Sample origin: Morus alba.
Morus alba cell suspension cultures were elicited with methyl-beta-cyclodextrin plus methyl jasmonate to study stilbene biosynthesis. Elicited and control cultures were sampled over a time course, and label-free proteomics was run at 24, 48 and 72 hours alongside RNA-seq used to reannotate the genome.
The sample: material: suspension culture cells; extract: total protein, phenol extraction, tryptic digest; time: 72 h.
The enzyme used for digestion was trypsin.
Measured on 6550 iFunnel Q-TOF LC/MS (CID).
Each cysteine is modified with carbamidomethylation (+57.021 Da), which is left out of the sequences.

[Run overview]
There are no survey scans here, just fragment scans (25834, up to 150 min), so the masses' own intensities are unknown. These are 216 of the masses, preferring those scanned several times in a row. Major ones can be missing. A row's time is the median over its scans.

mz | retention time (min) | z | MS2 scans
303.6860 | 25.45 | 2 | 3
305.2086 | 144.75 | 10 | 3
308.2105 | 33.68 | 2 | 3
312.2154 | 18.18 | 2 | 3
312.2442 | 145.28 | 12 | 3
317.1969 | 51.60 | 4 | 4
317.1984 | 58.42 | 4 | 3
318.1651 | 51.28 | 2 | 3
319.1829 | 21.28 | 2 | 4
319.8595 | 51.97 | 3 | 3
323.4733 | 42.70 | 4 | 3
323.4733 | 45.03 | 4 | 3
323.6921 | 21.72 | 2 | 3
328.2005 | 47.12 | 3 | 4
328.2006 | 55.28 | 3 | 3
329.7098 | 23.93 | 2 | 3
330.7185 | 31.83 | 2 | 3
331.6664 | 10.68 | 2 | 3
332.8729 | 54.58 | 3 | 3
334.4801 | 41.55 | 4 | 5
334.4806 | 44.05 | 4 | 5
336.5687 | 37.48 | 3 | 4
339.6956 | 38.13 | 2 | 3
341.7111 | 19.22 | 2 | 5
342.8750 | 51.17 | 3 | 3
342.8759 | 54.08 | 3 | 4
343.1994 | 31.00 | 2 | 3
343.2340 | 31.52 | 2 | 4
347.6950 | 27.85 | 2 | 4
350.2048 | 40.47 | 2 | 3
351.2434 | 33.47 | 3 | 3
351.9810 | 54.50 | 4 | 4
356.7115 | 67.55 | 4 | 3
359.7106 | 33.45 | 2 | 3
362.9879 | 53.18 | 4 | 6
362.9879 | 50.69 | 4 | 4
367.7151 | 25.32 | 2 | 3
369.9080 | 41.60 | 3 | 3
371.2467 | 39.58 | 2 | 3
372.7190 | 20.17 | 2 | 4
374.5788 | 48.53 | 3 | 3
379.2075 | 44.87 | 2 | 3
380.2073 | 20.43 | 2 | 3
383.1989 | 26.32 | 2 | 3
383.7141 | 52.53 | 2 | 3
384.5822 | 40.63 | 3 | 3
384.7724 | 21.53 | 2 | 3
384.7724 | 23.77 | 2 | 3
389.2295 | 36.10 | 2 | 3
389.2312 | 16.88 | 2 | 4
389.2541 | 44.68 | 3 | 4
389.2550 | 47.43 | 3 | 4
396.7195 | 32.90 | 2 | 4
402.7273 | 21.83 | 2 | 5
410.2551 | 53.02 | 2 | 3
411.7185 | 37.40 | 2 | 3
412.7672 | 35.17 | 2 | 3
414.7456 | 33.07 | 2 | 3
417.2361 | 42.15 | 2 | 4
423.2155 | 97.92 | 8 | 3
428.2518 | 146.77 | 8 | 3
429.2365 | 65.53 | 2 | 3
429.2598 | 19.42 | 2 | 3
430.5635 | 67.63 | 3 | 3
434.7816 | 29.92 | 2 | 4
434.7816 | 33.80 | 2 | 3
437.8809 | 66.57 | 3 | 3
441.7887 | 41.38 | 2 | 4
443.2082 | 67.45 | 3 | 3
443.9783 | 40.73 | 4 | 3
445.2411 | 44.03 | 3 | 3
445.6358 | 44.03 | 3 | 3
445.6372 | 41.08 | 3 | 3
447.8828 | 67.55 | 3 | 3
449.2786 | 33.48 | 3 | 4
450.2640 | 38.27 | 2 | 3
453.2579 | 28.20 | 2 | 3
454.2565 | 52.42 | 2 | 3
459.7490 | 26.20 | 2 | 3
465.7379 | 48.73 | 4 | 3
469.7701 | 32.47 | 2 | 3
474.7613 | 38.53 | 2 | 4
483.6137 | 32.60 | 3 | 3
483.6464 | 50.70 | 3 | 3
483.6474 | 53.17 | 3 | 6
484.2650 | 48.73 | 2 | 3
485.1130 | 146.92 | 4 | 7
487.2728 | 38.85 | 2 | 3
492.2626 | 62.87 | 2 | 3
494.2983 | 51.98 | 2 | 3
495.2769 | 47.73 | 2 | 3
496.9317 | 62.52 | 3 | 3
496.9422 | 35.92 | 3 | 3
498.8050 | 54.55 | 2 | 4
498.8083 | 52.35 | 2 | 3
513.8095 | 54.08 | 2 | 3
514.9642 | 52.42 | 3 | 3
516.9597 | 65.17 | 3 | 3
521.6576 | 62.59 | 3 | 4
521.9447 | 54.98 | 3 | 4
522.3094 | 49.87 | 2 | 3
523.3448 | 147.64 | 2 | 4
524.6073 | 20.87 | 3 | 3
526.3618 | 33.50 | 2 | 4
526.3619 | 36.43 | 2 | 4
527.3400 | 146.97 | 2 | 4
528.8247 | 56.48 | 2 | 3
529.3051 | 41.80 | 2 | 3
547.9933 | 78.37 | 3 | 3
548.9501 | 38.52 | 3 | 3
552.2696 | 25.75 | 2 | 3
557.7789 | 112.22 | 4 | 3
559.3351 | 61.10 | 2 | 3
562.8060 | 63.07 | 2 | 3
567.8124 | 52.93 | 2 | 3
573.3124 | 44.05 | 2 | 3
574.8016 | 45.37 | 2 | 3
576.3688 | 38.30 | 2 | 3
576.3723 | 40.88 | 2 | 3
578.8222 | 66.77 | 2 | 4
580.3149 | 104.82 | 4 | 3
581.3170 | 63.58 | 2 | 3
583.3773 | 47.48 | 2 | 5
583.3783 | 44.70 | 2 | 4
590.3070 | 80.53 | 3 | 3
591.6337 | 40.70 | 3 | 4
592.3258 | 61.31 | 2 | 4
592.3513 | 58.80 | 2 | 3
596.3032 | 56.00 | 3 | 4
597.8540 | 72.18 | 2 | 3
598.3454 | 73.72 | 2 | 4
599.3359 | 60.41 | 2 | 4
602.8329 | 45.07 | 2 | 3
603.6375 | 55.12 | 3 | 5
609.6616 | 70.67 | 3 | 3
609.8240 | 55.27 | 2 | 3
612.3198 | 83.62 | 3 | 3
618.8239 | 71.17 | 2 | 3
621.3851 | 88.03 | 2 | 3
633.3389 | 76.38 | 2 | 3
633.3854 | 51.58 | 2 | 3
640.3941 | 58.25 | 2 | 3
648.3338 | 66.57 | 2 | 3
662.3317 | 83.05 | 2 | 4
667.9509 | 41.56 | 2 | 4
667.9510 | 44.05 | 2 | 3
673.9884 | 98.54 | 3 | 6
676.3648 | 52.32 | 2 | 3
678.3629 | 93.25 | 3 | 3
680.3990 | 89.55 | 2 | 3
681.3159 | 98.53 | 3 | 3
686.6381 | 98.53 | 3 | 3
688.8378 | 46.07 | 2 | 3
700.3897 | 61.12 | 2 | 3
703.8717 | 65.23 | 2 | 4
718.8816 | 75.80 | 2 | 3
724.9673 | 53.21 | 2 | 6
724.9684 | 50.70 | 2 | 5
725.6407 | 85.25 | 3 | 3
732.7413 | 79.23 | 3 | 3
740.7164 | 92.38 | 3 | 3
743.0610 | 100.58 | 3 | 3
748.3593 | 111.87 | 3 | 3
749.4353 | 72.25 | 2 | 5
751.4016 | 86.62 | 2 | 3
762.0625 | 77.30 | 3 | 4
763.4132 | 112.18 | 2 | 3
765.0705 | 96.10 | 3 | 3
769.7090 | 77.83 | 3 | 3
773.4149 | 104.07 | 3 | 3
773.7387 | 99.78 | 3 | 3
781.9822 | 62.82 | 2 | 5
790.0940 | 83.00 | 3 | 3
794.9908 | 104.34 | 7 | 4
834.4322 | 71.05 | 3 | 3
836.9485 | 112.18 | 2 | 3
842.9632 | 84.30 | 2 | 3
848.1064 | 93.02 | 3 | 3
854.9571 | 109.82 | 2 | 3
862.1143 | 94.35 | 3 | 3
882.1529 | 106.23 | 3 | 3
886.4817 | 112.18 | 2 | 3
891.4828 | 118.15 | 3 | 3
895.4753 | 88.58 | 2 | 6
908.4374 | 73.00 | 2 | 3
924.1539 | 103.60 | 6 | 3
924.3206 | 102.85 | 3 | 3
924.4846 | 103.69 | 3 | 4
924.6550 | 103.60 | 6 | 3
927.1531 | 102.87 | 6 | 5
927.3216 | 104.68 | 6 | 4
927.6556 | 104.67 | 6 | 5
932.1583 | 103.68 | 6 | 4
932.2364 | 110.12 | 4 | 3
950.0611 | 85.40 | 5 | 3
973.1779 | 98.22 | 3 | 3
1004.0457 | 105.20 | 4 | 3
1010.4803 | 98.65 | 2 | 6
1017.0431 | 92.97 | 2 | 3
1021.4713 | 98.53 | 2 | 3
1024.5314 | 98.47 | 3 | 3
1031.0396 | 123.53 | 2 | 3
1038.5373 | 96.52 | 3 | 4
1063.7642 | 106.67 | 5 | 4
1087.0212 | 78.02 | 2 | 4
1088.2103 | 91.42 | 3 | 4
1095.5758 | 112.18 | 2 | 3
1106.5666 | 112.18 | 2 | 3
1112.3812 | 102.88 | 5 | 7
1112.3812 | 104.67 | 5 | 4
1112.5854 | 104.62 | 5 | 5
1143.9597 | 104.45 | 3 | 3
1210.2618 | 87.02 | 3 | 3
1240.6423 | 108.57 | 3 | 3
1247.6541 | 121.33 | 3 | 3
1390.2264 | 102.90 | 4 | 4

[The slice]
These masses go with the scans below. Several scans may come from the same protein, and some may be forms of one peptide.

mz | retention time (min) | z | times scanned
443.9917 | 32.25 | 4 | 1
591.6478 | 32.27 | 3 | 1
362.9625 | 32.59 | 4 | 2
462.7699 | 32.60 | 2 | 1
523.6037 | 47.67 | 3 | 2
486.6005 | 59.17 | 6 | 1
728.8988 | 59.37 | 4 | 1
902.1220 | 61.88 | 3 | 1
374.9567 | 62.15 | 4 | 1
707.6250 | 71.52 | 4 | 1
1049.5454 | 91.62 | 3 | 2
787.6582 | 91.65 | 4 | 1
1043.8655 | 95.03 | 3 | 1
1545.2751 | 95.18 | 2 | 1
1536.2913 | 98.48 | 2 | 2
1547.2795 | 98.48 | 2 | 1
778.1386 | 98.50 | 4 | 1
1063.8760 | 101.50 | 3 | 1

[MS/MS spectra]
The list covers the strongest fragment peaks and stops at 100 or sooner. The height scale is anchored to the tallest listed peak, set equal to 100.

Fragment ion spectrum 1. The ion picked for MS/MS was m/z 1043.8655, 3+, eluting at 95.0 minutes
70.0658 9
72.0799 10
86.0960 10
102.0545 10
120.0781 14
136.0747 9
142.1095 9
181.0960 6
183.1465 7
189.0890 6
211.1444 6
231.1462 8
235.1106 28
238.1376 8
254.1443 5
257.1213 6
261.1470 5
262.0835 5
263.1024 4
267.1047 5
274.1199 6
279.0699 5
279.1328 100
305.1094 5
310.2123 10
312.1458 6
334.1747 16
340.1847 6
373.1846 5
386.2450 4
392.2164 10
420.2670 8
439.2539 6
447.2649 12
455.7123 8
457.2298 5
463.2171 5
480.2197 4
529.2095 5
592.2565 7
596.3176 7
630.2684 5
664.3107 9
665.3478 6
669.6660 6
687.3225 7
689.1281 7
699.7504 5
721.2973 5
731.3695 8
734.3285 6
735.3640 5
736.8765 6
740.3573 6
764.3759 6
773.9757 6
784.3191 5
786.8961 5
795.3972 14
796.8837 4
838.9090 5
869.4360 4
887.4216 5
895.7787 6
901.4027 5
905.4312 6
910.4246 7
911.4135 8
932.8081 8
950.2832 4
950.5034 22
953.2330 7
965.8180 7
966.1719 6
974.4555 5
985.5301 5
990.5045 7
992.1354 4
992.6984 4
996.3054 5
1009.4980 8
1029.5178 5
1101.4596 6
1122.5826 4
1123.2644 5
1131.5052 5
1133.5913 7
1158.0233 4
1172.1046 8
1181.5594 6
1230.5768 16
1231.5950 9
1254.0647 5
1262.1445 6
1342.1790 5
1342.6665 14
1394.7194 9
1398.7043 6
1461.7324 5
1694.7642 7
Sequences that fit:
#1 YAVICQEN[-17.0265]GLVPIVEPEILVDGPHDIEK [very low, 30%]
#2 YAVICQ[-17.0265]ENGLVPIVEPEILVDGPHDIEK [very low, 5%]
The peaks do not settle the modification site.
From: Fructose-bisphosphate aldolase (L484_013807, W9R450, Morus notabilis), if the peptide is right
Labelled peaks for the first candidate: 70.0658 is imm P | 72.0799 is imm V | 86.0960 is imm L/I | 102.0545 is imm E | 136.0747 is imm Y | 235.1106 is b2 | 310.2123 is internal-LVP | 334.1747 is b3 | 340.1847 is internal-PEI | 439.2539 is internal-PIVE | 447.2649 is b4 | 455.7123 is y8^2 | 665.3478 is internal-PIVEPE | 731.3695 is y13^2 | 735.3640 is b6 | 786.8961 is y14-H2O^2 | 795.3972 is y7 | 910.4246 is y8 | 932.8081 is y25^3 | 950.5034 is y17^2 | 1009.4980 is y9 | 1122.5826 is y10 | 1131.5052 is b10 | 1133.5913 is y21^2 | 1230.5768 is b11 | 1262.1445 is y23^2 | 1342.1790 is y24^2 | 1398.7043 is y25^2 | 1461.7324 is y13

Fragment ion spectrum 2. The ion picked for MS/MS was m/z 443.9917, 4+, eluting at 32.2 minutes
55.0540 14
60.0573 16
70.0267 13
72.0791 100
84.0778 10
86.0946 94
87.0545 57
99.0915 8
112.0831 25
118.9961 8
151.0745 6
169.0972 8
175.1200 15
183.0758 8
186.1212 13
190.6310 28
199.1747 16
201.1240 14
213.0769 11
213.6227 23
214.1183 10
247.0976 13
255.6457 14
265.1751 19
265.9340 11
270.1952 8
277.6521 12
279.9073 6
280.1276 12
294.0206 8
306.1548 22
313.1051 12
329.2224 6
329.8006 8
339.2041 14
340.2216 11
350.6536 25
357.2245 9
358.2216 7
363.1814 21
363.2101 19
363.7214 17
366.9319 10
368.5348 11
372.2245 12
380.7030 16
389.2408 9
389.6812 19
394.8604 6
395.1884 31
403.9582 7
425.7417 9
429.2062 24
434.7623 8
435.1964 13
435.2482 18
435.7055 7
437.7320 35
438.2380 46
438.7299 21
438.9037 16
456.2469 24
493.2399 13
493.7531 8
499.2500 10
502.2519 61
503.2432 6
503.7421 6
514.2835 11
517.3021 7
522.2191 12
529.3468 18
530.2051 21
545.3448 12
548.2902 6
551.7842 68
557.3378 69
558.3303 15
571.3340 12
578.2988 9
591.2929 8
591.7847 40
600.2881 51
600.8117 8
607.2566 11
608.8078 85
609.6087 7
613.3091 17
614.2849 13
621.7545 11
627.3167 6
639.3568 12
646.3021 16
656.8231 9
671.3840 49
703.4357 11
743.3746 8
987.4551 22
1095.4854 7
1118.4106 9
Sequences that fit:
#1 RLSSINVENVESNRR [high, 99%]
From: Fructose-bisphosphate aldolase (L484_013807, W9R450, Morus notabilis)
Labelled peaks: 72.0791 is imm V | 86.0946 is imm L/I | 87.0545 is imm N | 175.1200 is y1 | 213.6227 is b4-H2O^2 | 214.1183 is b4-NH3^2 | 270.1952 is b2 | 357.2245 is b3 | 380.7030 is y6^2 | 437.7320 is y7^2 | 456.2469 is internal-INVE | 493.2399 is y8-H2O^2 | 502.2519 is y8^2 | 514.2835 is y4-H2O | 529.3468 is a5 | 548.2902 is b10-NH3^2 | 551.7842 is y9^2 | 557.3378 is b5 | 600.2881 is y10-NH3^2 | 608.8078 is y10^2 | 656.8231 is y11-NH3^2 | 671.3840 is b6 | 743.3746 is y6-NH3

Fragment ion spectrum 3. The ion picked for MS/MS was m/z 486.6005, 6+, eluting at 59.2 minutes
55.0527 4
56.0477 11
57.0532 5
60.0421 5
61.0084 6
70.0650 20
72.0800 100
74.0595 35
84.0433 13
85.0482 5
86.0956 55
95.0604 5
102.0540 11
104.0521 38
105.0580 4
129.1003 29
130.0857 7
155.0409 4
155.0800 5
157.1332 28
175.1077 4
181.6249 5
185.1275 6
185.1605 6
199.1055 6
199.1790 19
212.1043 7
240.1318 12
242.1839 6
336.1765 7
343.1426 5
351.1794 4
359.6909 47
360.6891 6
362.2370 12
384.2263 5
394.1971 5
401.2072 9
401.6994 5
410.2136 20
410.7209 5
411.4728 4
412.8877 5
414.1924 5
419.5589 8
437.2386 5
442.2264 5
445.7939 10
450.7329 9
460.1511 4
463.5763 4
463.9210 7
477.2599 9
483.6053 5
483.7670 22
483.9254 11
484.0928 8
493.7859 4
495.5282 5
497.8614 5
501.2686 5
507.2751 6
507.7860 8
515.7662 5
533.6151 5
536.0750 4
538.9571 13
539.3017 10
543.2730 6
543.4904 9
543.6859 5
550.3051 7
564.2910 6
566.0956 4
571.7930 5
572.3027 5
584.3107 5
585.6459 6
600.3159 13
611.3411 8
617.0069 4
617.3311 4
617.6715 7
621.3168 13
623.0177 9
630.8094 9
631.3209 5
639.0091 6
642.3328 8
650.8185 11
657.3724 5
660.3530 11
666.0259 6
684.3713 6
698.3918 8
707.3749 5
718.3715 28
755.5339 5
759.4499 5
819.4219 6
Sequences that fit:
#1 ALNDHHVLLEGTLLKPNMVTPGSDSKK [high, 99%]
From: a variant or close relative of Fructose-bisphosphate aldolase (L484_013807, W9R450, Morus notabilis)
Labelled peaks: 70.0650 is imm P | 72.0800 is imm V | 74.0595 is y1^2 | 84.0433 is imm E-H2O | 86.0956 is imm L/I | 102.0540 is imm E | 104.0521 is imm M | 129.1003 is y1-H2O | 130.0857 is y1-NH3 | 155.0800 is internal-PG | 157.1332 is a2 | 181.6249 is y3^2 | 185.1275 is b2 | 199.1055 is internal-TP | 240.1318 is y7^3 | 242.1839 is internal-LK | 343.1426 is internal-PNM | 351.1794 is y7-NH3^2 | 359.6909 is y7^2 | 362.2370 is y3 | 394.1971 is b7^2 | 401.2072 is y8-H2O^2 | 401.6994 is y8-NH3^2 | 410.2136 is y8^2 | 414.1924 is b4 | 442.2264 is b8-NH3^2 | 450.7329 is b8^2 | 463.5763 is y13^3 | 477.2599 is y4 | 483.7670 is p-NH3^6 | 501.2686 is y14^3 | 507.2751 is b9^2 | 538.9571 is y15^3 | 564.2910 is y5 | 571.7930 is b10^2 | 600.3159 is b11^2 | 621.3168 is y6 | 630.8094 is y12^2 | 642.3328 is b12-NH3^2 | 707.3749 is b13^2 | 718.3715 is y7 | 819.4219 is y8

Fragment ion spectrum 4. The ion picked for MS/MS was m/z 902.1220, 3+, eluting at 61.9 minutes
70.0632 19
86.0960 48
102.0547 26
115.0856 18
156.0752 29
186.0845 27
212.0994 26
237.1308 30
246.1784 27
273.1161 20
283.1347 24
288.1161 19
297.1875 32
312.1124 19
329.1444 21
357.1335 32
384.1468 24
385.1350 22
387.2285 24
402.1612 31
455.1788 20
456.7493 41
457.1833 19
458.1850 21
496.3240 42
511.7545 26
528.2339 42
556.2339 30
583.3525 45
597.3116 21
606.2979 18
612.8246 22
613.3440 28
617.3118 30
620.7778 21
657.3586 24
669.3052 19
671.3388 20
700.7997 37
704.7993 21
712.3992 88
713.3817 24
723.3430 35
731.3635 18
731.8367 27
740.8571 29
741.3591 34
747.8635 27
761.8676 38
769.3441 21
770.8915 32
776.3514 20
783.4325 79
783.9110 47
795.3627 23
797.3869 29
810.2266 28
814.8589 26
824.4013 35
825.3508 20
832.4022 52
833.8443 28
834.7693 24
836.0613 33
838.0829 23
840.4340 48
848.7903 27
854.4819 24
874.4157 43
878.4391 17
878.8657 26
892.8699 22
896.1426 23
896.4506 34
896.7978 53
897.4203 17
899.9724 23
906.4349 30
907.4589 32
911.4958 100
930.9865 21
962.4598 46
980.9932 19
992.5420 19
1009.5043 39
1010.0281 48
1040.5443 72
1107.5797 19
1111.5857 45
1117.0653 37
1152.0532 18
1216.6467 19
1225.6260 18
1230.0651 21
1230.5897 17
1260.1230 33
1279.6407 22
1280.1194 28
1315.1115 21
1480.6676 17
Sequences that fit:
#1 ANSEATLGTYKGDATLAEGAAESLHVK [high, 99%]
From: Fructose-bisphosphate aldolase (L484_013807, W9R450, Morus notabilis)
Labelled peaks: 86.0960 is imm L/I | 102.0547 is imm E | 186.0845 is b2 | 246.1784 is y2 | 273.1161 is b3 | 288.1161 is internal-SEA | 329.1444 is internal-AEGA | 384.1468 is b4-H2O | 385.1350 is b4-NH3 | 402.1612 is b4 | 455.1788 is b5-H2O | 496.3240 is y4 | 511.7545 is y10-H2O^2 | 556.2339 is b6-H2O | 583.3525 is y5 | 612.8246 is y12^2 | 669.3052 is b7-H2O | 712.3992 is y6 | 731.8367 is b15-H2O^2 | 740.8571 is b15^2 | 741.3591 is b15^2 M+1 | 747.8635 is y15-NH3^2 | 783.4325 is y7 | 797.3869 is b16^2 | 824.4013 is b17-NH3^2 | 840.4340 is y17-NH3^2 | 854.4819 is y8 | 878.4391 is y26^3 | 896.4506 is p-NH3^3 | 897.4203 is b18^2 | 911.4958 is y9 | 980.9932 is y19^2 | 1009.5043 is y20^2 | 1040.5443 is y10 | 1107.5797 is y22-H2O^2 | 1111.5857 is y11 | 1230.0651 is b25^2 | 1260.1230 is y25^2 | 1279.6407 is b26^2 | 1480.6676 is b15

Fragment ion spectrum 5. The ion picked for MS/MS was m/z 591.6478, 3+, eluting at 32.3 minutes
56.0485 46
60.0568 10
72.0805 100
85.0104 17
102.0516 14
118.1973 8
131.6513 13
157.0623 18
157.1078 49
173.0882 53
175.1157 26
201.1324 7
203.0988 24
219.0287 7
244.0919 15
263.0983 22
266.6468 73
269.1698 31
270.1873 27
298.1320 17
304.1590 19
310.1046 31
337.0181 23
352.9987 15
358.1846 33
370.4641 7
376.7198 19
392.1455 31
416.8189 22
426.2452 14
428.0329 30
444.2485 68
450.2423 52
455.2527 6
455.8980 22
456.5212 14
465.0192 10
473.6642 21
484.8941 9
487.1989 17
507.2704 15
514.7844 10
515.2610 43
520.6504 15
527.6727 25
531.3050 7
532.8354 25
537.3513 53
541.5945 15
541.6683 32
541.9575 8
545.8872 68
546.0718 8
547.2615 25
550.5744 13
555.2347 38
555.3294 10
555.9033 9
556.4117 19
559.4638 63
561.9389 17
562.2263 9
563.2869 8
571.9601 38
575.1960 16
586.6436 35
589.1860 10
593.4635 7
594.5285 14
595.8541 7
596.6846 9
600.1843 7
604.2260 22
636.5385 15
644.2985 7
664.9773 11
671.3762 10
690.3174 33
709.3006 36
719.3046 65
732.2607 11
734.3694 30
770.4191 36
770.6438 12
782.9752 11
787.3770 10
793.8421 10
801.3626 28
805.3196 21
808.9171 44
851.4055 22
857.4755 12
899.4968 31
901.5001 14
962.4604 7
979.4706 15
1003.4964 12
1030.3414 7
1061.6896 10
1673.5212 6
The same neutral mass as scan 2, at another charge and at about the same time. The peaks in common include that scan's b2, b6 and y1.
Sequences that fit:
#1 RLSSINVENVESNRR [high, 99%]
From: Fructose-bisphosphate aldolase (L484_013807, W9R450, Morus notabilis)
Labelled peaks: 72.0805 is imm V | 157.1078 is y1-H2O | 175.1157 is y1 | 266.6468 is y4^2 | 270.1873 is b2 | 376.7198 is b7-H2O^2 | 426.2452 is b4-H2O | 444.2485 is b4 | 450.2423 is b8^2 | 507.2704 is b9^2 | 515.2610 is y4-NH3 | 644.2985 is y5-NH3 | 671.3762 is b6 | 808.9171 is y14^2 | 899.4968 is b8 | 1003.4964 is y8

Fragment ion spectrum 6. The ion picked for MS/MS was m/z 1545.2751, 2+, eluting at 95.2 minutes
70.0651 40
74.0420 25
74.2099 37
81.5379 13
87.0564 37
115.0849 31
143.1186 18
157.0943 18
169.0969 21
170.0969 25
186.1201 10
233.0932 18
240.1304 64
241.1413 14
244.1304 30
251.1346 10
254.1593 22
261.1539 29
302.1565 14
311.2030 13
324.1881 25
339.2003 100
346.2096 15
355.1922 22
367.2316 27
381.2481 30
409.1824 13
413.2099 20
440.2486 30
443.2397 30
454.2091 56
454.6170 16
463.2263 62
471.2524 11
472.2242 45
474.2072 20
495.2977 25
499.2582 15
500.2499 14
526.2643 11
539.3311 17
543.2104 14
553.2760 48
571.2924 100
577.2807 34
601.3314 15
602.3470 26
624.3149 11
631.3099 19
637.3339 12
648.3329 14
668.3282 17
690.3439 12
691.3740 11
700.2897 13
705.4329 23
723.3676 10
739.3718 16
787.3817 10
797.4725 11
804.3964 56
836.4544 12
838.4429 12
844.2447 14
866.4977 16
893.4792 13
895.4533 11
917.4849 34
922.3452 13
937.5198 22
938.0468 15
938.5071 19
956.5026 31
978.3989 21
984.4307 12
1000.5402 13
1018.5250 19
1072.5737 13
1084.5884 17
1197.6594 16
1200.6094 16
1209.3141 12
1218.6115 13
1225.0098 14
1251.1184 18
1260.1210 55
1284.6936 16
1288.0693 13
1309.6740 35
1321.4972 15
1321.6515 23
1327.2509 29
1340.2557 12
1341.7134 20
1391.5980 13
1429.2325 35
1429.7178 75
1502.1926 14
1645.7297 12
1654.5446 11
Sequences that fit:
#1 TMPAAVPAVVFLSGGQSEEEATLNLNAMNK [high, 99%]
From: a variant or close relative of Fructose-bisphosphate aldolase (L484_013807, W9R450, Morus notabilis)
Labelled peaks: 70.0651 is imm P | 233.0932 is b2 | 244.1304 is y2-NH3 | 261.1539 is y2 | 302.1565 is a3 | 339.2003 is internal-PAAV | 346.2096 is internal-VVF | 367.2316 is internal-VPAV | 413.2099 is internal-NLNA | 454.2091 is b5-H2O | 463.2263 is y4 | 472.2242 is b5 | 553.2760 is b6-H2O | 571.2924 is b6 | 577.2807 is y5 | 668.3282 is b7 | 690.3439 is y6 | 739.3718 is b8 | 787.3817 is y7-NH3 | 804.3964 is y7 | 838.4429 is b9 | 917.4849 is y8 | 937.5198 is b10 | 1000.5402 is y9-H2O | 1018.5250 is y9 | 1084.5884 is b11 | 1197.6594 is b12 | 1200.6094 is y11-H2O | 1218.6115 is y11 | 1251.1184 is y24-H2O^2 | 1260.1210 is y24^2 | 1284.6936 is b13 | 1309.6740 is y25^2 | 1341.7134 is b14 | 1429.2325 is y28^2

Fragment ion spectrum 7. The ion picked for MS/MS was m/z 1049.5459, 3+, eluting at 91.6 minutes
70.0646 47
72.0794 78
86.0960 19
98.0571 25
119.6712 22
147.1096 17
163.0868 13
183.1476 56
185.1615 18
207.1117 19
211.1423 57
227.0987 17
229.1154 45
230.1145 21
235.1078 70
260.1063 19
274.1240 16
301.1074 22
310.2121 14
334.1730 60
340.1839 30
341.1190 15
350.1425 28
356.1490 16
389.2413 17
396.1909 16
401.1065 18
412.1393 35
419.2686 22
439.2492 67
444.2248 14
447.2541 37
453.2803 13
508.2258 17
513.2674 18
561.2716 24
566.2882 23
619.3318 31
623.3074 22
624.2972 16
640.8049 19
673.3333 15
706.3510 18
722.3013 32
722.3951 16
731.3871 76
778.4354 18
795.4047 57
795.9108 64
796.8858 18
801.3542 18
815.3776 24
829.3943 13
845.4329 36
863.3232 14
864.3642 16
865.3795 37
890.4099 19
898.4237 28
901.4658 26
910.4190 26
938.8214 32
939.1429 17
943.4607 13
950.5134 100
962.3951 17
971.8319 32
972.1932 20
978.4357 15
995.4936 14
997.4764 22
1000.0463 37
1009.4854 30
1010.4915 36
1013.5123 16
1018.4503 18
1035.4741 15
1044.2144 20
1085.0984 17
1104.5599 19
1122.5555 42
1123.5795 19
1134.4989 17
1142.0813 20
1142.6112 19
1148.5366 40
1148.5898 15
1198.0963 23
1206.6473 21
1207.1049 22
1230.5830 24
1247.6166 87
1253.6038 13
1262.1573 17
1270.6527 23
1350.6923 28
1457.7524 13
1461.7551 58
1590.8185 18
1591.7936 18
Sequences that fit:
#1 YAVICQENGLVPIVEPEILVDGPHDIEK [high, 99%]
From: Fructose-bisphosphate aldolase (L484_013807, W9R450, Morus notabilis)
Labelled peaks: 70.0646 is imm P | 72.0794 is imm V | 86.0960 is imm L/I | 207.1117 is a2 | 235.1078 is b2 | 274.1240 is internal-IC | 310.2121 is internal-LVP | 334.1730 is b3 | 356.1490 is internal-EPE | 389.2413 is y3 | 419.2686 is a4 | 447.2541 is b4 | 623.3074 is y5-H2O | 624.2972 is y5-NH3 | 731.3871 is y13^2 | 795.4047 is y7 | 795.9108 is y14^2 | 845.4329 is y15^2 | 910.4190 is y8 | 950.5134 is y17^2 | 978.4357 is b8 | 1000.0463 is y18^2 | 1009.4854 is y9 | 1010.4915 is y9 M+1 | 1035.4741 is b9 | 1085.0984 is y20^2 | 1104.5599 is y10-H2O | 1148.5366 is b10 | 1206.6473 is y22^2 | 1230.5830 is b11-NH3 | 1247.6166 is b11 | 1262.1573 is y23-NH3^2 | 1270.6527 is y23^2 | 1350.6923 is y24^2 | 1457.7524 is b13 | 1461.7551 is y13 | 1590.8185 is y14

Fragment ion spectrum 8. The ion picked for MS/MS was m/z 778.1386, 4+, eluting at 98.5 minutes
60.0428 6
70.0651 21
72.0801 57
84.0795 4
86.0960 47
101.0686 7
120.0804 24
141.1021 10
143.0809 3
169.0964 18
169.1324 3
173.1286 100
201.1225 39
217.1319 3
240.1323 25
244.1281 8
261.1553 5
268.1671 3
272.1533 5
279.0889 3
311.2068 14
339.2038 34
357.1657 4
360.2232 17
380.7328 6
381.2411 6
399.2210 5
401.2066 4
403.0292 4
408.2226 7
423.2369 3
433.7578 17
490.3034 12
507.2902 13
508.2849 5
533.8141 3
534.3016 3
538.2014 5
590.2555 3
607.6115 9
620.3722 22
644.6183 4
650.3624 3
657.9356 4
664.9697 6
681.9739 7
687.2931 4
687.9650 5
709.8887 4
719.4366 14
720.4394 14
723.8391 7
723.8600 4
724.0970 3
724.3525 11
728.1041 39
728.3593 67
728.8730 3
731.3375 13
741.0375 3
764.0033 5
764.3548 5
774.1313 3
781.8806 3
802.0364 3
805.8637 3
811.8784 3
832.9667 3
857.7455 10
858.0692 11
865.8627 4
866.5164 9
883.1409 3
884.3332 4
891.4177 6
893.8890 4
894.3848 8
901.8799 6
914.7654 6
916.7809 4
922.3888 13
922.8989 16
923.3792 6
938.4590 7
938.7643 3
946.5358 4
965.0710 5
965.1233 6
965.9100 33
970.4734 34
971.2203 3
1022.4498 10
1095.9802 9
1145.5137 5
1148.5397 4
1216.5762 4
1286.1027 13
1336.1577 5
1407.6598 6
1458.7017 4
Sequences that fit:
#1 TVPAAVPAIVFLSGGQSEEEATLNLNAMNK with a potassium ion in place of a proton (+37.956 Da) (unlocalised) [low, 40%]
From: Fructose-bisphosphate aldolase (L484_013807, W9R450, Morus notabilis), if the peptide is right
Labelled peaks: 60.0428 is imm S | 70.0651 is imm P | 72.0801 is imm V | 84.0795 is imm K-NH3 | 86.0960 is imm L/I | 120.0804 is imm F | 173.1286 is a2 | 201.1225 is b2 | 240.1323 is internal-PAA | 244.1281 is y2-NH3 | 261.1553 is y2 | 360.2232 is internal-IVF | 507.2902 is internal-PAAVPA | 728.1041 is y28^4 | 728.3593 is y28^4 M+1 | 893.8890 is y16^2 | 894.3848 is y16^2 M+1 | 922.3888 is y17^2 | 965.9100 is y18^2 | 1022.4498 is y19^2 | 1095.9802 is y20^2 | 1145.5137 is y21^2 | 1286.1027 is y24^2

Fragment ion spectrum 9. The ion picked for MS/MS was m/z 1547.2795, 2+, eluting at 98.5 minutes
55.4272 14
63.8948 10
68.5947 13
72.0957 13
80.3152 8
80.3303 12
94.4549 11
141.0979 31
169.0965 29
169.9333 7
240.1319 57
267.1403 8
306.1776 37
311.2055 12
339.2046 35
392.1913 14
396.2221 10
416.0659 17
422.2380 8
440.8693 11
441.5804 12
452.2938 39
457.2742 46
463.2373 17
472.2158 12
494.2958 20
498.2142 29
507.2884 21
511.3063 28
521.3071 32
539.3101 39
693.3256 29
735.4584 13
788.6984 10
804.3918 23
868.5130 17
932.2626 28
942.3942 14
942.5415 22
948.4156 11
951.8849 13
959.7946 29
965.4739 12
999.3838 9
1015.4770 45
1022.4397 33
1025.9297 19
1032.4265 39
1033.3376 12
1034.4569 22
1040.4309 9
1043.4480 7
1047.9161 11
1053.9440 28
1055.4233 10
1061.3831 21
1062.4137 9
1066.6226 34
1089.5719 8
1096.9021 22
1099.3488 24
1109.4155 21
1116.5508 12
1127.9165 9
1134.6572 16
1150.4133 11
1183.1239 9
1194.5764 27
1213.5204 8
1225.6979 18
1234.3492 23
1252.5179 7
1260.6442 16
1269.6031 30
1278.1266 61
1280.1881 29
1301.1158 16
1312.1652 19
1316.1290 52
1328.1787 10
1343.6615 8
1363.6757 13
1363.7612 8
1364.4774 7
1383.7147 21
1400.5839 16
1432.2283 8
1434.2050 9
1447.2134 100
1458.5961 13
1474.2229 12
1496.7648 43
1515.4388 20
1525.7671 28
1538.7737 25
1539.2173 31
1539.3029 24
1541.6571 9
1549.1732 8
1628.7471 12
Sequences that fit:
#1 TVPAAVPAIVFLSGGQSEEEATLNLNAMNK with a sodium ion in place of a proton (+21.982 Da); the site is not settled [low, 40%]
From: Fructose-bisphosphate aldolase (L484_013807, W9R450, Morus notabilis), if the peptide is right
Labelled peaks: 240.1319 is internal-PAA | 392.1913 is y3 | 422.2380 is b5-H2O | 463.2373 is y4 | 507.2884 is internal-PAAVPA | 521.3071 is b6-H2O | 539.3101 is b6 | 804.3918 is y7 | 1066.6226 is b11 | 1089.5719 is y10 | 1269.6031 is y24-NH3^2 | 1278.1266 is y24^2 | 1447.2134 is y28^2 | 1496.7648 is y29^2 | 1538.7737 is p-NH3^2

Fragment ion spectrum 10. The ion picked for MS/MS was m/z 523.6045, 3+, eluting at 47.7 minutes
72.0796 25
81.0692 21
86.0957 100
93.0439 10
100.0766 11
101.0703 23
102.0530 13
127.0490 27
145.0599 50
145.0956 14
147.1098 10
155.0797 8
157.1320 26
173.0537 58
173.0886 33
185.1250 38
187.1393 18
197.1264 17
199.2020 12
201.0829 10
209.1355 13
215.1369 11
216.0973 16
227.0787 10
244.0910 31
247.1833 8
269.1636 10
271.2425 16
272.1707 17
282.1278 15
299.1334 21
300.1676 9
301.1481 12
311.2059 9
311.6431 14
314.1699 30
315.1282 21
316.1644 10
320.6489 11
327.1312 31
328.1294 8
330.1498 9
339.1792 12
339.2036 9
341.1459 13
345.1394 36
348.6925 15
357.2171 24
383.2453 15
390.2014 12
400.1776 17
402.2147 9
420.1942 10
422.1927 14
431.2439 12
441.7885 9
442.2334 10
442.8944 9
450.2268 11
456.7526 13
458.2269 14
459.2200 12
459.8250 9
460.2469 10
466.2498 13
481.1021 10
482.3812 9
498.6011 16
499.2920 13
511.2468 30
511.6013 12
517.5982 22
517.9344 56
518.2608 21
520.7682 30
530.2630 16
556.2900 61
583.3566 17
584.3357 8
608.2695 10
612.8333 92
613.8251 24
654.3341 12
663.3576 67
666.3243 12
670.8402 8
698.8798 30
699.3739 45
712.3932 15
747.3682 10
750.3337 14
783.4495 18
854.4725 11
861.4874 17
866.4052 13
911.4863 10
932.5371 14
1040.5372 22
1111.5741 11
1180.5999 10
Against scan 4, this peptide measures about 1135.55 Da lighter. Shared peaks include that scan's y5, y6, y7, y8, y9, y10, y11 and y12^2.
Sequences that fit:
#1 GDATLAEGAAESLHVK [high, 99%]
From: Fructose-bisphosphate aldolase (L484_013807, W9R450, Morus notabilis)
Labelled peaks: 72.0796 is imm V | 86.0957 is imm L/I | 145.0599 is a2 | 173.0537 is b2 | 197.1264 is internal-TL-H2O | 215.1369 is internal-TL | 216.0973 is a3 | 244.0910 is b3 | 314.1699 is internal-LAE | 327.1312 is b4-H2O | 345.1394 is b4 | 383.2453 is y3 | 458.2269 is b5 | 466.2498 is y14^3 | 511.2468 is b6-H2O | 517.5982 is p-H2O^3 | 517.9344 is p-NH3^3 | 520.7682 is y10^2 | 556.2900 is y11^2 | 583.3566 is y5 | 612.8333 is y12^2 | 663.3576 is y13^2 | 698.8798 is y14^2 | 712.3932 is y6 | 783.4495 is y7 | 854.4725 is y8 | 911.4863 is y9 | 1040.5372 is y10 | 1111.5741 is y11

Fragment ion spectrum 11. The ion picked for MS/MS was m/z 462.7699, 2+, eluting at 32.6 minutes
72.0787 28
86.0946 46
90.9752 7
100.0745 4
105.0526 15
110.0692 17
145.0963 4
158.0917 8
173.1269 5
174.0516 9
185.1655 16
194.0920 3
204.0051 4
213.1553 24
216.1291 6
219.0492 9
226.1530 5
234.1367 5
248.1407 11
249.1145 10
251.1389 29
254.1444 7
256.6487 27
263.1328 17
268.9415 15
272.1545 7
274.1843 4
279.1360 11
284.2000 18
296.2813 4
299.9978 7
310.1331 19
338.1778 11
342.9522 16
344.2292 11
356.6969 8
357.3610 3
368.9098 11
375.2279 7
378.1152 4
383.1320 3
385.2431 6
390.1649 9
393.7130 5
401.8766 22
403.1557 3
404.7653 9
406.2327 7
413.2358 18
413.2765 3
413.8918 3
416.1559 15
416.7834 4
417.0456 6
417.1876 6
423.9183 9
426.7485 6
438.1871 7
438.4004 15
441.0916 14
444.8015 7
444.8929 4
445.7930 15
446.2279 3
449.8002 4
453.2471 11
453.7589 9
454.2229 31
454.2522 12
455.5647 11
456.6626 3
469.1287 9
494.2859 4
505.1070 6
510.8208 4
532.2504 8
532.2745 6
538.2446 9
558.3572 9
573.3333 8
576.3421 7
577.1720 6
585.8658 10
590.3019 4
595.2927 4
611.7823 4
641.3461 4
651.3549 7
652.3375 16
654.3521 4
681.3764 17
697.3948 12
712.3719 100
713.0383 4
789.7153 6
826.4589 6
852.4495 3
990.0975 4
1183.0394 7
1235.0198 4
Sequences that fit:
#1 VIAEHTVR [fairly high, 95%]
From: Fructose-bisphosphate aldolase (L484_013807, W9R450, Morus notabilis)
Labelled peaks: 72.0787 is imm V | 86.0946 is imm L/I | 110.0692 is imm H | 158.0917 is y1-NH3 | 185.1655 is a2 | 248.1407 is y4-NH3^2 | 256.6487 is y4^2 | 274.1843 is y2 | 284.2000 is b3 | 356.6969 is y6^2 | 375.2279 is y3 | 385.2431 is a4 | 413.2358 is b4 | 453.7589 is p-H2O^2 | 454.2522 is p-NH3^2 | 494.2859 is y4-H2O | 641.3461 is y5 | 651.3549 is b6 | 712.3719 is y6

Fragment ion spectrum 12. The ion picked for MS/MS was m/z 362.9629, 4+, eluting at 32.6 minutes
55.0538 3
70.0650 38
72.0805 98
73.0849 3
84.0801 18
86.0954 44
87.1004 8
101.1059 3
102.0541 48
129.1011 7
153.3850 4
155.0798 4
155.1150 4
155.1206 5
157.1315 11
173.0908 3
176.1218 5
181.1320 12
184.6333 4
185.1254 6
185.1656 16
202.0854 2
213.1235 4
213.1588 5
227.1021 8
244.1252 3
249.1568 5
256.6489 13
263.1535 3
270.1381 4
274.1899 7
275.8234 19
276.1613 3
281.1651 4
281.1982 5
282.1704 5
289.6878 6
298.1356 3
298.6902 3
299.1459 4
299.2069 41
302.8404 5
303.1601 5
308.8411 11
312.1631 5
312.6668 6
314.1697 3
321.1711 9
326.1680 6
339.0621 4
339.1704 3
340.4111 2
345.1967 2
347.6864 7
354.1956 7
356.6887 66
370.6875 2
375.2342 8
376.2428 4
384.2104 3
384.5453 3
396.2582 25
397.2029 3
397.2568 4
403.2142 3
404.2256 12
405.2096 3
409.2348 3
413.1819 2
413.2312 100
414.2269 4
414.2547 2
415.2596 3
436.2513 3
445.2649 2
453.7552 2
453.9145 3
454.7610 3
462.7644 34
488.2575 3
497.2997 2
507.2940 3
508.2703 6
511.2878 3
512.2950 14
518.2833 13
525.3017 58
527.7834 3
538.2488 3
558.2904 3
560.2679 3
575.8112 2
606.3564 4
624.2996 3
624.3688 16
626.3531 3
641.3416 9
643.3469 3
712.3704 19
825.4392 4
Against scan 11, the neutral mass is about 524.30 Da heavier. Shared peaks include that scan's y2, y3, y4^2, y6 and y6^2.
Sequences that fit:
#1 KVAPEVIAEHTVR [high, 99%]
From: Fructose-bisphosphate aldolase (L484_013807, W9R450, Morus notabilis)
Labelled peaks: 70.0650 is imm P | 72.0805 is imm V | 73.0849 is imm V M+1 | 84.0801 is imm K-NH3 | 86.0954 is imm L/I | 87.1004 is imm L/I M+1 | 101.1059 is a1 | 102.0541 is imm E | 185.1656 is internal-VI-CO | 213.1588 is internal-VI | 227.1021 is internal-PE | 256.6489 is y4^2 | 263.1535 is b5^2 | 274.1899 is y2 | 275.8234 is y7^3 | 281.1982 is b3-H2O | 299.2069 is b3 | 312.1631 is y5-H2O^2 | 314.1697 is internal-IAE | 321.1711 is y5^2 | 326.1680 is internal-PEV | 347.6864 is y6-H2O^2 | 356.6887 is y6^2 | 375.2342 is y3 | 384.2104 is y10^3 | 384.5453 is y10^3 M+1 | 396.2582 is b4 | 404.2256 is y7-H2O^2 | 413.2312 is y7^2 | 453.7552 is y8-H2O^2 | 462.7644 is y8^2 | 507.2940 is b5-H2O | 508.2703 is b5-NH3 | 512.2950 is y4 | 518.2833 is y9-H2O^2 | 525.3017 is b5 | 575.8112 is y10^2 | 606.3564 is b6-H2O | 624.3688 is b6 | 712.3704 is y6

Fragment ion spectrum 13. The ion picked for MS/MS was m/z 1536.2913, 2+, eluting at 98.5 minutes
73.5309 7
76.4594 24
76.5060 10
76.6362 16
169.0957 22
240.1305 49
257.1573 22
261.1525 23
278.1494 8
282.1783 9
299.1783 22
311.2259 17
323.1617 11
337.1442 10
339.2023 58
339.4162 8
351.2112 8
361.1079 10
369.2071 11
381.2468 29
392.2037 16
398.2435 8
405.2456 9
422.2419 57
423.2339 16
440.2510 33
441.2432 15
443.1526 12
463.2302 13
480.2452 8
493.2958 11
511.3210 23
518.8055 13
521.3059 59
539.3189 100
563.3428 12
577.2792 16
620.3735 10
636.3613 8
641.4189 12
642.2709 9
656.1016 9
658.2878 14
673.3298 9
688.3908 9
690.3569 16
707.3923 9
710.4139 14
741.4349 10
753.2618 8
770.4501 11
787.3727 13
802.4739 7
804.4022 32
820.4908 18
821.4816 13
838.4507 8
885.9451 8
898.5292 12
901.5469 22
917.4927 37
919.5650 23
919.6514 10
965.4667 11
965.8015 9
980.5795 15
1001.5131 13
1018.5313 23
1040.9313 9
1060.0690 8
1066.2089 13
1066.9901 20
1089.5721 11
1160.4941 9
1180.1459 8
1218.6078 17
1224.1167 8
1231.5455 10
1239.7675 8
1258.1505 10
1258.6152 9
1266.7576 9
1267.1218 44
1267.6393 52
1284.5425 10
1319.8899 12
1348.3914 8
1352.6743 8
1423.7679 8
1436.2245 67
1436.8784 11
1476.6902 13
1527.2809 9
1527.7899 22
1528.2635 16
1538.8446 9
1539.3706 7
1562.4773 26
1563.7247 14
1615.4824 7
Sequences that fit:
#1 TVPAAVPAIVFLSGGQSEEEATLNLNAMNK [high, 99%]
From: Fructose-bisphosphate aldolase (L484_013807, W9R450, Morus notabilis)
Labelled peaks: 169.0957 is internal-PA | 261.1525 is y2 | 282.1783 is internal-PAI | 339.2023 is internal-VPAA | 369.2071 is b4 | 381.2468 is internal-VPAI | 392.2037 is y3 | 422.2419 is b5-H2O | 440.2510 is b5 | 463.2302 is y4 | 511.3210 is a6 | 521.3059 is b6-H2O | 539.3189 is b6 | 577.2792 is y5 | 636.3613 is b7 | 673.3298 is y6-NH3 | 690.3569 is y6 | 787.3727 is y7-NH3 | 802.4739 is b9-H2O | 804.4022 is y7 | 820.4908 is b9 | 901.5469 is b10-H2O | 917.4927 is y8 | 919.5650 is b10 | 1001.5131 is y9-NH3 | 1018.5313 is y9 | 1089.5721 is y10 | 1218.6078 is y11 | 1258.1505 is y24-H2O^2 | 1258.6152 is y24-NH3^2 | 1266.7576 is b13 | 1267.1218 is y24^2 | 1436.2245 is y28^2 | 1476.6902 is y13 | 1527.2809 is p-H2O^2 | 1527.7899 is p-NH3^2 | 1563.7247 is y14

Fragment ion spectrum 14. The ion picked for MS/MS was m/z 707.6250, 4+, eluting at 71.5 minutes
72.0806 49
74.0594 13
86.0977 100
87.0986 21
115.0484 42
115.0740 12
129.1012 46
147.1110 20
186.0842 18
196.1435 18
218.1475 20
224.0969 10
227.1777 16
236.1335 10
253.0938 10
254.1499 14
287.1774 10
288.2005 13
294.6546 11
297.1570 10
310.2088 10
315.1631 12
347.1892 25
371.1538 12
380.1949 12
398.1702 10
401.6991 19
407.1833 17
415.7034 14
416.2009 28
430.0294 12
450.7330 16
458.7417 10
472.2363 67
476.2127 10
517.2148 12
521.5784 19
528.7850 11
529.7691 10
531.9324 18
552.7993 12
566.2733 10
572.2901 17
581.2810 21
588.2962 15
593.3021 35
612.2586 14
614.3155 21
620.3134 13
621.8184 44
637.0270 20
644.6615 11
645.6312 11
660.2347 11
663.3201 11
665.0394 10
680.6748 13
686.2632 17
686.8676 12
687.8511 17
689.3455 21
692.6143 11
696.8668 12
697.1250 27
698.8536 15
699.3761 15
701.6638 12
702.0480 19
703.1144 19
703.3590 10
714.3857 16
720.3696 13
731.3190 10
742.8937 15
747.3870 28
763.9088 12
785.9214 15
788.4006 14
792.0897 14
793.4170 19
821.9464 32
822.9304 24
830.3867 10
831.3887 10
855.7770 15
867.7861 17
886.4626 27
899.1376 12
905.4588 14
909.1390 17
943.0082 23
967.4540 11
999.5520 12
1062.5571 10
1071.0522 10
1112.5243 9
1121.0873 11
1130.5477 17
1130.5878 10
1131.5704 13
Sequences that fit:
#1 [+43.0058]-ALNDHHVLLEGTLLKPNMVTPGSEAK [medium, 80%]
From: Fructose-bisphosphate aldolase (L484_013807, W9R450, Morus notabilis), if the peptide is right
Labelled peaks: 72.0806 is imm V | 74.0594 is y1^2 | 86.0977 is imm L/I | 115.0484 is b1 | 129.1012 is y1-H2O | 147.1110 is y1 | 218.1475 is y2 | 253.0938 is internal-DH | 294.6546 is y6^2 | 315.1631 is b8^3 | 347.1892 is y3 | 371.1538 is internal-PGSE | 407.1833 is b7-NH3^2 | 415.7034 is b7^2 | 472.2363 is b8^2 | 528.7850 is b9^2 | 588.2962 is y6 | 593.3021 is b10^2 | 621.8184 is b11^2 | 637.0270 is b17^3 | 689.3455 is y7 | 703.1144 is p-H2O^4 | 703.3590 is p-NH3^4 | 720.3696 is b13-NH3^2 | 731.3190 is b6 | 747.3870 is b20^3 | 788.4006 is y8 | 821.9464 is y16^2 | 830.3867 is b7 | 831.3887 is b7 M+1 | 886.4626 is y17^2 | 943.0082 is y18^2 | 999.5520 is y19^2 | 1112.5243 is y11-H2O | 1130.5477 is y11

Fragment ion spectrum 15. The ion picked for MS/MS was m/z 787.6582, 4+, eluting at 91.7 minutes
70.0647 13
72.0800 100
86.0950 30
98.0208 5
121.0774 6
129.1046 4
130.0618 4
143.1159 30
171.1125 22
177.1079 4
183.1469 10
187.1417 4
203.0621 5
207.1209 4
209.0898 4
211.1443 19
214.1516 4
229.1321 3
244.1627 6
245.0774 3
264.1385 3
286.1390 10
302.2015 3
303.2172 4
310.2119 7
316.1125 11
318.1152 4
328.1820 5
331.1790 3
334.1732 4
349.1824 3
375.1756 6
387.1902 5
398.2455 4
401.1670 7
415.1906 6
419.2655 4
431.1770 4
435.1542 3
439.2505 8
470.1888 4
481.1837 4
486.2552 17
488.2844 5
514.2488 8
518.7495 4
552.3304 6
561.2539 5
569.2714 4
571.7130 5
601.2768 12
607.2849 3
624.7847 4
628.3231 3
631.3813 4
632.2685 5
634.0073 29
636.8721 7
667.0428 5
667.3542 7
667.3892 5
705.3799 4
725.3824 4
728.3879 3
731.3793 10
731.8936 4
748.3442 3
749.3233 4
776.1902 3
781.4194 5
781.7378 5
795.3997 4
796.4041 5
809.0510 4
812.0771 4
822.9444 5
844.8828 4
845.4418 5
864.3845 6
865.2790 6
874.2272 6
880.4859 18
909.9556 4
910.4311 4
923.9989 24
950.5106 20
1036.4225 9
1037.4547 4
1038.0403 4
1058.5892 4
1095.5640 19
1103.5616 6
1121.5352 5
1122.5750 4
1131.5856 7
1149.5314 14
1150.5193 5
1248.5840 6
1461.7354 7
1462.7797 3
Relative to scan 7, the neutral mass is about 0.99 Da heavier. The peaks in common include that scan's b3, y7, y8, y13, y13^2, y15^2 and y17^2. Shifted by that mass: that scan's b10 to 1149.5314, b11 to 1248.5840.
Sequences that fit:
#1 YAVICQEN[+0.9840]GLVPIVEPEILVDGPHDIEK [medium, 65%]
From: Fructose-bisphosphate aldolase (L484_013807, W9R450, Morus notabilis), if the peptide is right
Labelled peaks: 70.0647 is imm P | 72.0800 is imm V | 86.0950 is imm L/I | 286.1390 is internal-N[+0.9840]GL | 310.2119 is internal-LVP | 334.1732 is b3 | 439.2505 is internal-PIVE | 486.2552 is y4-H2O | 607.2849 is b5 | 634.0073 is y17^3 | 667.0428 is y18^3 | 731.3793 is y13^2 | 795.3997 is y7 | 845.4418 is y15^2 | 864.3845 is b7 | 910.4311 is y8 | 950.5106 is y17^2 | 1036.4225 is b9 | 1122.5750 is y10 | 1149.5314 is b10 | 1248.5840 is b11 | 1461.7354 is y13

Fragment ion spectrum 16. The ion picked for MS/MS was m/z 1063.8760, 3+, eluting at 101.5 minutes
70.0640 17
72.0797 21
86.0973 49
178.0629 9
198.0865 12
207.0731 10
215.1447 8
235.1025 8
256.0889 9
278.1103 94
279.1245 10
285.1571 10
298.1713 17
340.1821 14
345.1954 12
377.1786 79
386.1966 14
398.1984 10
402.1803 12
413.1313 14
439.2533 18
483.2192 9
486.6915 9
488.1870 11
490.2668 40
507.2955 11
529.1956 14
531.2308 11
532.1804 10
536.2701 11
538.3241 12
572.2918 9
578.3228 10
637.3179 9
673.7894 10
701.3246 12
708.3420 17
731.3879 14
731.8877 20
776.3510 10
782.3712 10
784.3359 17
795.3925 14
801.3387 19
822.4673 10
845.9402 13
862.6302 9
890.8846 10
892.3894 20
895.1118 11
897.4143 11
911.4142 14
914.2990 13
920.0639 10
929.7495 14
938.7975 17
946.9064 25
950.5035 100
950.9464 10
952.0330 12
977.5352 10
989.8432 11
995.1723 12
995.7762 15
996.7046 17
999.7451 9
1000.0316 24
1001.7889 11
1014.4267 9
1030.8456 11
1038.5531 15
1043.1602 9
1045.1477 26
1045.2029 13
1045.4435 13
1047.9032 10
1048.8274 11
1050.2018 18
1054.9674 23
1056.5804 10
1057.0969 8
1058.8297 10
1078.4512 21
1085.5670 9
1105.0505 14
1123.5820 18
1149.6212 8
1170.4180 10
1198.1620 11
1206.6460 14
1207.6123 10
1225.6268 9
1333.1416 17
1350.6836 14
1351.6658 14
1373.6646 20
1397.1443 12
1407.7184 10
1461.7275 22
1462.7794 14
Sequences that fit:
#1 [+43.0058]-YAVICQENGLVPIVEPEILVDGPHDIEK [low, 40%]
From: Fructose-bisphosphate aldolase (L484_013807, W9R450, Morus notabilis), if the peptide is right
Labelled peaks: 70.0640 is imm P | 72.0797 is imm V | 86.0973 is imm L/I | 207.0731 is b1 | 278.1103 is b2 | 340.1821 is internal-PEI | 377.1786 is b3 | 398.1984 is y7^2 | 402.1803 is internal-ICQ | 439.2533 is internal-PIVE | 490.2668 is b4 | 532.1804 is internal-CQEN | 731.3879 is y13^2 | 731.8877 is y13^2 M+1 | 795.3925 is y7 | 950.5035 is y17^2 | 995.1723 is y27^3 | 1000.0316 is y18^2 | 1056.5804 is y19^2 | 1078.4512 is b9 | 1206.6460 is y22^2 | 1350.6836 is y24^2 | 1461.7275 is y13

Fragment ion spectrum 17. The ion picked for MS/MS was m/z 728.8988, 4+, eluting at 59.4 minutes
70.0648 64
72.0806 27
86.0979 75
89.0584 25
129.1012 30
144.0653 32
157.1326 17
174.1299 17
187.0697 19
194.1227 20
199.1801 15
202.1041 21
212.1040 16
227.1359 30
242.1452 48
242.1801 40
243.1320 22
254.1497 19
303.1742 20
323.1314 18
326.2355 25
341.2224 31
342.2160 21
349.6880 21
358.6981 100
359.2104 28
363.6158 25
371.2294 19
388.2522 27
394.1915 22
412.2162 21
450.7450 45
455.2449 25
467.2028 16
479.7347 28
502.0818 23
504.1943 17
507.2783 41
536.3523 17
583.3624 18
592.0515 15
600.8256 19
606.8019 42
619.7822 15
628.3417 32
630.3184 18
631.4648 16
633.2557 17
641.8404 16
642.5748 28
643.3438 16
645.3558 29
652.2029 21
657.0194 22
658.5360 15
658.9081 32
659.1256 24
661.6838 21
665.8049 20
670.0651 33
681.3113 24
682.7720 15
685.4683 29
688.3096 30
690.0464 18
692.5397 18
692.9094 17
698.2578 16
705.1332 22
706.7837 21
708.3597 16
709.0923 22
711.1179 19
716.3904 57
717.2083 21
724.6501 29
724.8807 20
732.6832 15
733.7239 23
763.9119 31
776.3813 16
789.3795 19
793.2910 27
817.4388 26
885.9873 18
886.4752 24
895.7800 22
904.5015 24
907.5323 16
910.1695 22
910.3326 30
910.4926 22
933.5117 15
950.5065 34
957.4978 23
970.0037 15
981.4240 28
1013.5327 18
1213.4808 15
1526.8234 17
Sequences that fit:
#1 ALNDHHVLLEGTLLKPNMVTPGSEAKK [fairly high, 90%]
From: Fructose-bisphosphate aldolase (L484_013807, W9R450, Morus notabilis)
Labelled peaks: 70.0648 is imm P | 72.0806 is imm V | 86.0979 is imm L/I | 129.1012 is y1-H2O | 157.1326 is a2 | 349.6880 is y7-H2O^2 | 358.6981 is y7^2 | 394.1915 is b7^2 | 504.1943 is internal-NDHH | 507.2783 is b9^2 | 688.3096 is b6 | 716.3904 is y7 | 763.9119 is b14^2 | 817.4388 is y8 | 885.9873 is y17^2 | 933.5117 is b17^2 | 950.5065 is y18^2 | 1013.5327 is b9 | 1526.8234 is b14

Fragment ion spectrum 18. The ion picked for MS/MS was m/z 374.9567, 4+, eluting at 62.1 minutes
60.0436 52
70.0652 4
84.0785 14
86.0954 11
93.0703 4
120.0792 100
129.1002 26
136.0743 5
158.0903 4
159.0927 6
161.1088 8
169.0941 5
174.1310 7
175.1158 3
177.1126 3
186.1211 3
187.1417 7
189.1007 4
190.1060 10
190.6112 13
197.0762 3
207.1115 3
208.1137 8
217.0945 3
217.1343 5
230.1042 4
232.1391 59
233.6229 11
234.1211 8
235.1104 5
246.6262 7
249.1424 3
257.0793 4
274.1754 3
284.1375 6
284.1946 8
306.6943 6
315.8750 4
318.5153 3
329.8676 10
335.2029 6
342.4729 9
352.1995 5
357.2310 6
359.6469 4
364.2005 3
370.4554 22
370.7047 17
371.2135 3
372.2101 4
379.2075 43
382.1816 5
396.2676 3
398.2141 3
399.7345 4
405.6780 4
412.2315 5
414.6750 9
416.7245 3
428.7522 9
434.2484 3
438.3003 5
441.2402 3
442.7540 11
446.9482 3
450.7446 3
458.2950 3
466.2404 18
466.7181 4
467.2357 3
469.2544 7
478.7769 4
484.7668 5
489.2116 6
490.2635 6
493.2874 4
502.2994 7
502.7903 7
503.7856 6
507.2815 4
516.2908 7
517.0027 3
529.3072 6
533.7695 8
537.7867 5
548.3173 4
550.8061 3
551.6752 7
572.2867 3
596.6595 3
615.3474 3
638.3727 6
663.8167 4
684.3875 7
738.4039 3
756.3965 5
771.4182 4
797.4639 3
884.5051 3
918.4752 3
Sequences that fit:
#1 GKKPWSLSFSFGR [high, 99%]
From: Fructose-bisphosphate aldolase (L484_013807, W9R450, Morus notabilis)
Labelled peaks: 60.0436 is imm S | 70.0652 is imm P | 86.0954 is imm L/I | 120.0792 is imm F | 158.0903 is y1-NH3 | 159.0927 is imm W | 169.0941 is b2-NH3 | 175.1158 is y1 | 186.1211 is b2 | 190.1060 is y3^2 | 232.1391 is y2 | 233.6229 is y4^2 | 284.1375 is internal-PW | 370.4554 is p-H2O^4 | 370.7047 is p-NH3^4 | 379.2075 is y3 | 398.2141 is y7-H2O^2 | 412.2315 is internal-KPW | 434.2484 is b8-NH3^2 | 442.7540 is b8^2 | 466.2404 is y4 | 507.2815 is b9-H2O^2 | 516.2908 is b9^2 | 550.8061 is b10-H2O^2 | 684.3875 is b6 | 797.4639 is b7 | 884.5051 is b8

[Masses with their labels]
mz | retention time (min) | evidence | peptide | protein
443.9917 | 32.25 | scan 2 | RLSSINVENVESNRR | Fructose-bisphosphate aldolase (W9R450)
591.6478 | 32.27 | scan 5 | RLSSINVENVESNRR | Fructose-bisphosphate aldolase (W9R450)
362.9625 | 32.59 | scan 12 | KVAPEVIAEHTVR | Fructose-bisphosphate aldolase (W9R450)
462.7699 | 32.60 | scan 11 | VIAEHTVR | Fructose-bisphosphate aldolase (W9R450)
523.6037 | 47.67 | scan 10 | GDATLAEGAAESLHVK | Fructose-bisphosphate aldolase (W9R450)
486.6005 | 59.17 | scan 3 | ALNDHHVLLEGTLLKPNMVTPGSDSKK | a variant or close relative of Fructose-bisphosphate aldolase (W9R450)
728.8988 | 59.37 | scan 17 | ALNDHHVLLEGTLLKPNMVTPGSEAKK | Fructose-bisphosphate aldolase (W9R450)
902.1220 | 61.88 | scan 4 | ANSEATLGTYKGDATLAEGAAESLHVK | Fructose-bisphosphate aldolase (W9R450)
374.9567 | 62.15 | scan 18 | GKKPWSLSFSFGR | Fructose-bisphosphate aldolase (W9R450)
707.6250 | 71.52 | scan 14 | [+43.0058]-ALNDHHVLLEGTLLKPNMVTPGSEAK (uncertain) | Fructose-bisphosphate aldolase (W9R450), if the peptide is right
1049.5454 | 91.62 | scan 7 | YAVICQENGLVPIVEPEILVDGPHDIEK | Fructose-bisphosphate aldolase (W9R450)
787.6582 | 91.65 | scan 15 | YAVICQEN[+0.9840]GLVPIVEPEILVDGPHDIEK (uncertain) | Fructose-bisphosphate aldolase (W9R450), if the peptide is right
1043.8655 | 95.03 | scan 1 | YAVICQEN[-17.0265]GLVPIVEPEILVDGPHDIEK (only a guess) | Fructose-bisphosphate aldolase (W9R450), if the peptide is right
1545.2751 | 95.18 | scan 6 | TMPAAVPAVVFLSGGQSEEEATLNLNAMNK | a variant or close relative of Fructose-bisphosphate aldolase (W9R450)
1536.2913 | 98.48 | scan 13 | TVPAAVPAIVFLSGGQSEEEATLNLNAMNK | Fructose-bisphosphate aldolase (W9R450)
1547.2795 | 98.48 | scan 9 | TVPAAVPAIVFLSGGQSEEEATLNLNAMNK and a sodium ion in place of a proton (+21.982 Da), position not fixed by the fragments (only a guess) | Fructose-bisphosphate aldolase (W9R450), if the peptide is right
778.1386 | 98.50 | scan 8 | TVPAAVPAIVFLSGGQSEEEATLNLNAMNK plus a potassium ion in place of a proton (+37.956 Da), site not determined (only a guess) | Fructose-bisphosphate aldolase (W9R450), if the peptide is right
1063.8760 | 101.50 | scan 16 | [+43.0058]-YAVICQENGLVPIVEPEILVDGPHDIEK (only a guess) | Fructose-bisphosphate aldolase (W9R450), if the peptide is right

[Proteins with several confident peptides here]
- Scans 2, 3, 4, 5, 6, 7, 10, 11, 12, 13, 17 and 18: 11 peptides of Fructose-bisphosphate aldolase (L484_013807, W9R450, Morus notabilis) or of its close relatives. Scans 1, 8, 9, 14, 15 and 16 may belong here too.